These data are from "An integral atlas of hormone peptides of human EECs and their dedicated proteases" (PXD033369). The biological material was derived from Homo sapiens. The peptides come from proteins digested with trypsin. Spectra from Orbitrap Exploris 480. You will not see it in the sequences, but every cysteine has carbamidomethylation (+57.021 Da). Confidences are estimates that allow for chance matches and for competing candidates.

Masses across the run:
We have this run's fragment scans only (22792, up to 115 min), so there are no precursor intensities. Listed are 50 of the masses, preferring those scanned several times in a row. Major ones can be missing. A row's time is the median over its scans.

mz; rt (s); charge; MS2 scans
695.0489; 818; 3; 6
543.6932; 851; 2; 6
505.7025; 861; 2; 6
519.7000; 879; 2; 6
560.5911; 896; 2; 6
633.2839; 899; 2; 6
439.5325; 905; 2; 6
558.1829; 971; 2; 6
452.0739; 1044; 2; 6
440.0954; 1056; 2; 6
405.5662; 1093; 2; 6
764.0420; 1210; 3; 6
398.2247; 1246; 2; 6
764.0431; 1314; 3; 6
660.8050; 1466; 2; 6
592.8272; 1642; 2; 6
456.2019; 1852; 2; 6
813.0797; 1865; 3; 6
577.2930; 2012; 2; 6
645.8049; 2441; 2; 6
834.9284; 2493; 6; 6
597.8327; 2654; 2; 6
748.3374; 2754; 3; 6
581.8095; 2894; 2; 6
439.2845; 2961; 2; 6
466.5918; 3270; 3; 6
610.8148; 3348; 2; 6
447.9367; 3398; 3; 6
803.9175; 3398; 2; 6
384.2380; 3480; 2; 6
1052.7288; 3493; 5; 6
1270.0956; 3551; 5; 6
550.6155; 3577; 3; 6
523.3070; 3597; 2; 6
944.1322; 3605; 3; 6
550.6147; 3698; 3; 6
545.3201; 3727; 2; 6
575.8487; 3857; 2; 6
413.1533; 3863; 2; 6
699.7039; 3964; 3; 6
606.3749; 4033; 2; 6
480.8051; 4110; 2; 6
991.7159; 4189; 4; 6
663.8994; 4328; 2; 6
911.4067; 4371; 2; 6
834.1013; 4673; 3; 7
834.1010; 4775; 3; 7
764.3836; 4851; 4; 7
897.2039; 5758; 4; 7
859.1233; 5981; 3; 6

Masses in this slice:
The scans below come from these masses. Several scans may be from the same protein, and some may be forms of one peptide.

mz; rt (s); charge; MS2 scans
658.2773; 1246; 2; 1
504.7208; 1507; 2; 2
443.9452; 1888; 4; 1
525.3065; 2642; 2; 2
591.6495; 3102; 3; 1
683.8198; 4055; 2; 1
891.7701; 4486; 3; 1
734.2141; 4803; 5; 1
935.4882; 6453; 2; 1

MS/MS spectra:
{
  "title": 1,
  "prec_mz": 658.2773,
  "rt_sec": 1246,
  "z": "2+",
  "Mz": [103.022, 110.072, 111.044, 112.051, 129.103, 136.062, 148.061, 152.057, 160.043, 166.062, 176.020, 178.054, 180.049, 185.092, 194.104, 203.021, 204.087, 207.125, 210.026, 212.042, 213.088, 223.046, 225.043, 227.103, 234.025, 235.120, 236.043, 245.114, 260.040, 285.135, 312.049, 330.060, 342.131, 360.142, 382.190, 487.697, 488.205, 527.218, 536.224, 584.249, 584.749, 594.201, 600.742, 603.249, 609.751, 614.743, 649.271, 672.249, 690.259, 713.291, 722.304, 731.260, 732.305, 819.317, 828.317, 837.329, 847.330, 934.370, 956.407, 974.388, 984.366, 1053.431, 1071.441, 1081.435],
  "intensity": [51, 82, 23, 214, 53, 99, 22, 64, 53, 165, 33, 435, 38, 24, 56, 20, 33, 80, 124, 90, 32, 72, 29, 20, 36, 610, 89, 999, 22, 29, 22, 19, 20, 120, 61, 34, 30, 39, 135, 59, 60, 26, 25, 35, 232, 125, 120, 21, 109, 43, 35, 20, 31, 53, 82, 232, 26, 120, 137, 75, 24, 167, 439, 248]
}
What each peak is: 148.061 -> y1+ +E; 245.114 -> y2+ +P; 360.142 -> y3+ +D; 732.305 -> y6+ +EDK; 847.330 -> y7+ +D; 934.370 -> y8+ +S; 1081.435 -> y9+ +F; 609.751 -> y10++ +H; 235.120 -> b2+ +PH; 382.190 -> b3+ +F; 584.249 -> b5+ +SD; 713.291 -> b6+ +E; 828.317 -> b7+ +D; 956.407 -> b8+ +K; 1071.441 -> b9+ +D; 536.224 -> b9++; 584.749 -> b10++ +P; 227.103 -> y2-H2O+; 342.131 -> y3-H2O+; 600.742 -> y10-H2O++; 1053.431 -> b9-H2O+; 527.218 -> b9-H2O++; 207.125 -> a2+; 649.271 -> p-H2O++; 185.092 -> int. DP-CO; 213.088 -> int. DP; 285.135 -> int. HF; 110.072 -> immonium H
Peptide: PHFSDEDKDPE [99%]
From: Neuroendocrine protein 7B2 (SCG5, P05408)

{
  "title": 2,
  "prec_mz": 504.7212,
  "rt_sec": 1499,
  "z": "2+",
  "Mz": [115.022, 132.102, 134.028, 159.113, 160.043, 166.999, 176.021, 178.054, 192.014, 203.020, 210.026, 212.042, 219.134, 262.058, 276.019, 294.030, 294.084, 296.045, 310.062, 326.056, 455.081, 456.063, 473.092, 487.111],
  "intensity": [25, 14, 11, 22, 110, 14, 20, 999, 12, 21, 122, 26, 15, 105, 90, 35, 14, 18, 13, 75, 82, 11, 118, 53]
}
What each peak is: 132.102 -> y1+ +L; 219.134 -> y2+ +S; 159.113 -> a2+
Peptide: SVDQEACSL [90%]
From: V-set and transmembrane domain-containing protein 2-like protein (VSTM2L, Q96N03)

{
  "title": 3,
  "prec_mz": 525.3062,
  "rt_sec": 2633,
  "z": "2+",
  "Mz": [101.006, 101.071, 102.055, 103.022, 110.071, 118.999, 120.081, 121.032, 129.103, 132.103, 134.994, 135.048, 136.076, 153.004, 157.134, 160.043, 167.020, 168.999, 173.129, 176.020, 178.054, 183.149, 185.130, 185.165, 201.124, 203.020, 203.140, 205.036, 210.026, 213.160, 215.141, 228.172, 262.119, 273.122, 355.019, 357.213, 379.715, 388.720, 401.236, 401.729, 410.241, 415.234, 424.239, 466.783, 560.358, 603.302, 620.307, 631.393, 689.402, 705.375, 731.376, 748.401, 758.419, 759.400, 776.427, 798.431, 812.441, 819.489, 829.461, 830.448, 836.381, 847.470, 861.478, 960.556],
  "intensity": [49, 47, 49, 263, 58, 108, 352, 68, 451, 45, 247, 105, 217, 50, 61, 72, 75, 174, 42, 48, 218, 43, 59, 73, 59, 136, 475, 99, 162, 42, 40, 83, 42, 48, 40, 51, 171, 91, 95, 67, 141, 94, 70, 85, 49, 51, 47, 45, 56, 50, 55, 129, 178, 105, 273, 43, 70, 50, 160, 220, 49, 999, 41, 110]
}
What each peak is: 203.140 -> y2+ +LA; 228.172 -> b2+ +VK; 689.402 -> b6+; 776.427 -> b7+ +S; 388.720 -> b7++; 847.470 -> b8+ +A; 424.239 -> b8++; 960.556 -> b9+ +L; 185.130 -> y2-H2O+; 758.419 -> b7-H2O+; 759.400 -> b7-NH3+; 379.715 -> b7-H2O++; 829.461 -> b8-H2O+; 830.448 -> b8-NH3+; 415.234 -> b8-H2O++; 173.129 -> int. VT-CO; 201.124 -> int. VT; 262.119 -> int. FN; 273.122 -> int. NSA; 120.081 -> immonium F
Peptide: VKVTFNSALA [98%]
From: Integral membrane protein 2B (ITM2B, Q9Y287)

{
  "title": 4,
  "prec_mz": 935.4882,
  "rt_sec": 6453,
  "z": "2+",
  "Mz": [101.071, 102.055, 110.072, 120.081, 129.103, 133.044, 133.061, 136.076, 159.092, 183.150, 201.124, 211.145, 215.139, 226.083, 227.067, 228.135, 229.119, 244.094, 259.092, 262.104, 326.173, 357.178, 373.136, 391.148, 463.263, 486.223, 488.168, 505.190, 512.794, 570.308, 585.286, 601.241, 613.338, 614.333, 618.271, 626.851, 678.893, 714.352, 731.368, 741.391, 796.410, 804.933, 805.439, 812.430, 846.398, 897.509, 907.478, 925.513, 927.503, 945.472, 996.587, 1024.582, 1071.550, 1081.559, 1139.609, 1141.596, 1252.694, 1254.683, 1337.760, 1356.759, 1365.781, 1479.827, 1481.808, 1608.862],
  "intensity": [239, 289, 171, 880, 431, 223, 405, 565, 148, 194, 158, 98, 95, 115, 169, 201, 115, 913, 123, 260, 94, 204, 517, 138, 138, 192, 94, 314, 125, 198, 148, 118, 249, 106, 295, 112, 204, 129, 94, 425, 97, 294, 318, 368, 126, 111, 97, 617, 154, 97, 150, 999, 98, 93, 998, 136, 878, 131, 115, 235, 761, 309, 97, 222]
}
What each peak is: 133.061 -> y1+ +N; 262.104 -> y2+ +E; 391.148 -> y3+ +E; 505.190 -> y4+ +N; 618.271 -> y5+ +L; 731.368 -> y6+ +I; 613.338 -> b5+; 741.391 -> b6+ +Q; 812.430 -> b7+ +A; 925.513 -> b8+ +L; 463.263 -> b8++; 1024.582 -> b9+ +V; 512.794 -> b9++; 1139.609 -> b10+ +D; 570.308 -> b10++; 1252.694 -> b11+ +I; 626.851 -> b11++; 1365.781 -> b12+ +L; 1479.827 -> b13+ +N; 1608.862 -> b14+ +E; 804.933 -> b14++; 244.094 -> y2-H2O+; 373.136 -> y3-H2O+; 488.168 -> y4-NH3+; 601.241 -> y5-NH3+; 996.587 -> a9+; 201.124 -> int. DI-CO; 228.135 -> int. LN; 229.119 -> int. DI; 259.092 -> int. EE; 357.178 -> int. LNE; 486.223 -> int. LNEE; 101.071 -> immonium Q; 102.055 -> immonium E; 805.439 -> b14++ 13C
Peptide: DDRLLQALVDILNEEN [99%]
From: Neuroendocrine convertase 1 (PCSK1, P29120)

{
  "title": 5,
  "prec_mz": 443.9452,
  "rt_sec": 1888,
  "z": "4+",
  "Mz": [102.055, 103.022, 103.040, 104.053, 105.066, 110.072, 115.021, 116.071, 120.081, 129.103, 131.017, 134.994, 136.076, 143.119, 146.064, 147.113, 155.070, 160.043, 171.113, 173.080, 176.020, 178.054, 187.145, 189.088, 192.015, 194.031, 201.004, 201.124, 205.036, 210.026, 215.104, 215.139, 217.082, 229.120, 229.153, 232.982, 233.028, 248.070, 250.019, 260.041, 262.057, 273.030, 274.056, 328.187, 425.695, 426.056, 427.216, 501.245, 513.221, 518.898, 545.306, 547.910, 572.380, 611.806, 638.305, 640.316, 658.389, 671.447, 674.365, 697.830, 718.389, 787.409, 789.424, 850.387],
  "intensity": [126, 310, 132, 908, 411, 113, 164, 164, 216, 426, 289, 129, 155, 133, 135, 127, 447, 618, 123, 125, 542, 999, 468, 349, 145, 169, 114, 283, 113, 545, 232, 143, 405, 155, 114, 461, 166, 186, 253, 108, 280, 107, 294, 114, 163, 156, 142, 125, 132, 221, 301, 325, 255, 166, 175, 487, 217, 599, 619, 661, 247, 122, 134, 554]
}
What each peak is: 501.245 -> y3+ +YRY; 638.305 -> y4+ +H; 850.387 -> y6+ +PD; 425.695 -> y6++; 611.806 -> y9++ +PFK; 640.316 -> y10++ +G; 427.216 -> y10+++; 697.830 -> y11++ +D; 518.898 -> y12+++ +C; 547.910 -> y13+++ +S; 104.053 -> immonium M; 110.072 -> immonium H; 120.081 -> immonium F; 136.076 -> immonium Y
Peptide: MSCDGPFKPDHYRY [99%]
From: Adenosylhomocysteinase (AHCY, P23526)

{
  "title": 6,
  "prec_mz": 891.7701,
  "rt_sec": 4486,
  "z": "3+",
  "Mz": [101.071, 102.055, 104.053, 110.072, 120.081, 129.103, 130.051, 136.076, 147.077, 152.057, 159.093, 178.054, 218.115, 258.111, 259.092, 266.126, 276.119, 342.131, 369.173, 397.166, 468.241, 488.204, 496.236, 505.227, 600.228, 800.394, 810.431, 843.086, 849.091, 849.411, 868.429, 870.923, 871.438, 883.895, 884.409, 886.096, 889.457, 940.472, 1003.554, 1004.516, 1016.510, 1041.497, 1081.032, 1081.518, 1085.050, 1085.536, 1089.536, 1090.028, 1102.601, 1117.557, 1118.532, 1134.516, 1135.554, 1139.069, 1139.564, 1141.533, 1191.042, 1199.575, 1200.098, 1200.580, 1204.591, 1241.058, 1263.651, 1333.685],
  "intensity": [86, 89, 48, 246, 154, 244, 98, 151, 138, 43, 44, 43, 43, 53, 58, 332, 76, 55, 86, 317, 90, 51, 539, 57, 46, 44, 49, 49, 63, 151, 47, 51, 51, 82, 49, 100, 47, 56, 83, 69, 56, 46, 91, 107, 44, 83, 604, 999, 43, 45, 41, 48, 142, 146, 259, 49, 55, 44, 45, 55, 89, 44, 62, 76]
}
What each peak is: 276.119 -> y2+ +QE; 505.227 -> y4+ +TQ; 1004.516 -> y8+; 1135.554 -> y9+ +M; 1263.651 -> y10+ +K; 1089.536 -> y19++; 1139.069 -> y20++ +V; 1204.591 -> y21++ +M; 266.126 -> b3+ +AGH; 397.166 -> b4+ +M; 496.236 -> b5+ +V; 1199.575 -> b22++; 130.051 -> y1-H2O+; 258.111 -> y2-H2O+; 259.092 -> y2-NH3+; 488.204 -> y4-NH3+; 1117.557 -> y9-H2O+; 1118.532 -> y9-NH3+; 1191.042 -> b22-NH3++; 101.071 -> a2+; 369.173 -> a4+; 468.241 -> a5+; 886.096 -> p-NH3+++; 600.228 -> int. PSDQGD; 102.055 -> immonium E; 104.053 -> immonium M; 110.072 -> immonium H; 1139.564 -> y20++ 13C
Peptide: AGHMVPSDQGDMALKMMRLVTQQE [90%]
From: Retinoid-inducible serine carboxypeptidase (SCPEP1, Q9HB40)

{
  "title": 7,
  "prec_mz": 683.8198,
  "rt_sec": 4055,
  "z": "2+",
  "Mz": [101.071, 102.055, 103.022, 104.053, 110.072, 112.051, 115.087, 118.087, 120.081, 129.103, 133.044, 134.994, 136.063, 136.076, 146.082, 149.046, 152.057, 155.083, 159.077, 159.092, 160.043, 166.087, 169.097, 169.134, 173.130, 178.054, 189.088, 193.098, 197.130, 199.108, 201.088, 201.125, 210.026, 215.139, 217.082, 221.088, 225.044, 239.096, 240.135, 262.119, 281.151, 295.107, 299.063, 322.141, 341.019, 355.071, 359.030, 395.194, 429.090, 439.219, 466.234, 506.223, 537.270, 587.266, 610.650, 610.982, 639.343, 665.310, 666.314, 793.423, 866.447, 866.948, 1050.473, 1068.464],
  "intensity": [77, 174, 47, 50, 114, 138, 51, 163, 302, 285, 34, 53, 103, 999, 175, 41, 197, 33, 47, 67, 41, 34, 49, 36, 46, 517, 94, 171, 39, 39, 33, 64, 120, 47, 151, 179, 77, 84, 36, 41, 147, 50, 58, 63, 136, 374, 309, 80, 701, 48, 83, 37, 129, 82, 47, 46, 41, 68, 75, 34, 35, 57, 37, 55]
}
What each peak is: 118.087 -> y1+ +V; 281.151 -> y2+ +Y; 439.219 -> y4+ +TG; 639.343 -> y6+ +SL; 217.082 -> b2+ +SE; 1068.464 -> b10-H2O+; 189.088 -> a2+; 322.141 -> int. TGY; 102.055 -> immonium E; 120.081 -> immonium F; 136.076 -> immonium Y
Peptide: SEFNSYSLTGYV [90%]
From: Claudin-2 (CLDN2, P57739)

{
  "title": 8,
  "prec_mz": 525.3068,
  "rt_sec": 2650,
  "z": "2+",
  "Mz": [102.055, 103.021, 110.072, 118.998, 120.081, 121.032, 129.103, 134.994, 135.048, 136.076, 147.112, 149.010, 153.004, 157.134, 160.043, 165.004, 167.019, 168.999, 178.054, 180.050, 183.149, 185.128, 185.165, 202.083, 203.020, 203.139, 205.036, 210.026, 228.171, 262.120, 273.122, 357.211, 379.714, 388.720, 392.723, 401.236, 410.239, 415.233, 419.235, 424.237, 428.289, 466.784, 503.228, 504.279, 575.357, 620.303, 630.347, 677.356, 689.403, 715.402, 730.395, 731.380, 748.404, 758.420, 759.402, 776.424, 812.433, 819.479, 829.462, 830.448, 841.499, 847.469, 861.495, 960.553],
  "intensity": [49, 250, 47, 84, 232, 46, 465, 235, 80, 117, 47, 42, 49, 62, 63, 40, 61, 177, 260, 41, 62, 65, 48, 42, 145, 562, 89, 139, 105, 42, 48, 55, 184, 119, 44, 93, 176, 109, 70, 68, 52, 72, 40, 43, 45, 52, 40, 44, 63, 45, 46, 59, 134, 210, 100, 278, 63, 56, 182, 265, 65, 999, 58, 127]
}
The same precursor as scan 3 and at about the same time. Recurring here: scan 3's b2+, b6+, b7++, b8+, b8++, b9+ and y2+.
What each peak is: 203.139 -> y2+ +LA; 228.171 -> b2+ +VK; 428.289 -> b4+ +VT; 575.357 -> b5+ +F; 689.403 -> b6+ +N; 388.720 -> b7++ +S; 847.469 -> b8+ +A; 424.237 -> b8++; 960.553 -> b9+ +L; 185.128 -> y2-H2O+; 758.420 -> b7-H2O+; 759.402 -> b7-NH3+; 379.714 -> b7-H2O++; 829.462 -> b8-H2O+; 830.448 -> b8-NH3+; 415.233 -> b8-H2O++; 819.479 -> a8+; 202.083 -> int. NS; 262.120 -> int. FN; 273.122 -> int. NSA; 120.081 -> immonium F
Peptide: VKVTFNSALA [98%]
From: Integral membrane protein 2B (ITM2B, Q9Y287)

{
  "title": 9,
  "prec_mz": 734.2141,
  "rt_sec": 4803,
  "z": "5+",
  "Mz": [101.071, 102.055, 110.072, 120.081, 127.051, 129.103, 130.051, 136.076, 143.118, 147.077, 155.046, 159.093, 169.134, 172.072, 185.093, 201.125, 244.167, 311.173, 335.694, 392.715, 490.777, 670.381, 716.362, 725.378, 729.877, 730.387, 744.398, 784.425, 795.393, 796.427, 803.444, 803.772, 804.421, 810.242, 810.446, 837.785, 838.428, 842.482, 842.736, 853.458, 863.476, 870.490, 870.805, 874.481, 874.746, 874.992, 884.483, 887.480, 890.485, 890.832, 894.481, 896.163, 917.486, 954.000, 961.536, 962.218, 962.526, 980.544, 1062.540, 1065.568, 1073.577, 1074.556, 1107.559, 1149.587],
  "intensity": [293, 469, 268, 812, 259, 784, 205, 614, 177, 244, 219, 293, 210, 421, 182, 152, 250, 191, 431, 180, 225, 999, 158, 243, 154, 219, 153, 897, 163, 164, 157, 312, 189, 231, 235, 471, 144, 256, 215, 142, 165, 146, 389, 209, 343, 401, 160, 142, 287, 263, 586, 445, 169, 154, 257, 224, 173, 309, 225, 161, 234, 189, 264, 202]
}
What each peak is: 244.167 -> y2+ +PK; 670.381 -> y6+; 335.694 -> y6++; 784.425 -> y7+ +N; 392.715 -> y7++; 980.544 -> y9+ +PV; 490.777 -> y9++; 172.072 -> b2+ +GN; 1073.577 -> b19++; 896.163 -> b24+++; 961.536 -> b26+++ +PV; 129.103 -> y1-H2O+; 155.046 -> b2-NH3+; 311.173 -> int. PVN; 101.071 -> immonium Q; 102.055 -> immonium E; 120.081 -> immonium F
Peptide: GNEEAQIFRPLKFNTTSVIKIAVEPVNPSELPK isolated at M+1 [60%]
From: 116 kDa U5 small nuclear ribonucleoprotein component (EFTUD2, Q15029), if the peptide is right

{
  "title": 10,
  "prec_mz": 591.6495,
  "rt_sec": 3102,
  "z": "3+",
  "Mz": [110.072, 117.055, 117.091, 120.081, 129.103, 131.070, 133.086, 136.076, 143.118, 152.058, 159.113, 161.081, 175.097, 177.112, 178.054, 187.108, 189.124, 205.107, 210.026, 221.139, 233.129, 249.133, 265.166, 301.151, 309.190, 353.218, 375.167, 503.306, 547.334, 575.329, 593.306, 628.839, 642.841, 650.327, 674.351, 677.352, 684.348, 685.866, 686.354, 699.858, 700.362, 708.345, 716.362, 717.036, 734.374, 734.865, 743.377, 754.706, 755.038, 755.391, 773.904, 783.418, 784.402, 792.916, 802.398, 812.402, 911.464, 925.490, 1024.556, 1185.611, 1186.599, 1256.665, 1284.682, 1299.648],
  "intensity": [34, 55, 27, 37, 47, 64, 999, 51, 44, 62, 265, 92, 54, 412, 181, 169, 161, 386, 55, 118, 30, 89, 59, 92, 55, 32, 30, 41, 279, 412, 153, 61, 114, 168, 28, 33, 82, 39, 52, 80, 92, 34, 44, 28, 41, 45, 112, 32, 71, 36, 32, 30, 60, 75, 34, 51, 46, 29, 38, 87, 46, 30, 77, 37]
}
What each peak is: 189.124 -> y2+ +VA; 187.108 -> b2+ +SV; 301.151 -> b3+ +N; 674.351 -> b6+ +PYL; 1256.665 -> b11+; 628.839 -> b11++; 686.354 -> b12++ +D; 743.377 -> b13++ +N; 792.916 -> b14++ +V; 784.402 -> b7-H2O+; 677.352 -> b12-H2O++; 734.374 -> b13-H2O++; 734.865 -> b13-NH3++; 159.113 -> a2+; 375.167 -> int. NPY; 136.076 -> immonium Y
Peptide: SVNPYLQGQRLDNVVA [99%]
From: Neuroendocrine protein 7B2 (SCG5, P05408)

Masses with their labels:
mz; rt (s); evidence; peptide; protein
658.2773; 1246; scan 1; PHFSDEDKDPE; SCG5
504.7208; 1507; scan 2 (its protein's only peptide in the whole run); SVDQEACSL; VSTM2L (rests on one peptide)
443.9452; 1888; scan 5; MSCDGPFKPDHYRY; AHCY
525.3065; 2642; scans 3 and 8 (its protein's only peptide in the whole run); VKVTFNSALA; ITM2B (rests on one peptide)
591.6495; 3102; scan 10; SVNPYLQGQRLDNVVA; SCG5
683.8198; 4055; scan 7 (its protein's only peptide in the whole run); SEFNSYSLTGYV; CLDN2 (rests on one peptide)
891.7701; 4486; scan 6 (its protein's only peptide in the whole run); AGHMVPSDQGDMALKMMRLVTQQE; SCPEP1 (rests on one peptide)
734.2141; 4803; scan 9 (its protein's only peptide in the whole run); GNEEAQIFRPLKFNTTSVIKIAVEPVNPSELPK isolated at M+1 (uncertain); EFTUD2, if the peptide is right (rests on one peptide)
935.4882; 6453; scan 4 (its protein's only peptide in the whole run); DDRLLQALVDILNEEN; PCSK1 (rests on one peptide)

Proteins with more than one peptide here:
- Scans 1 and 10: 2 peptides of Neuroendocrine protein 7B2 (SCG5, P05408). These scans cover residues 182-197 and 202-212 of its 212 residues.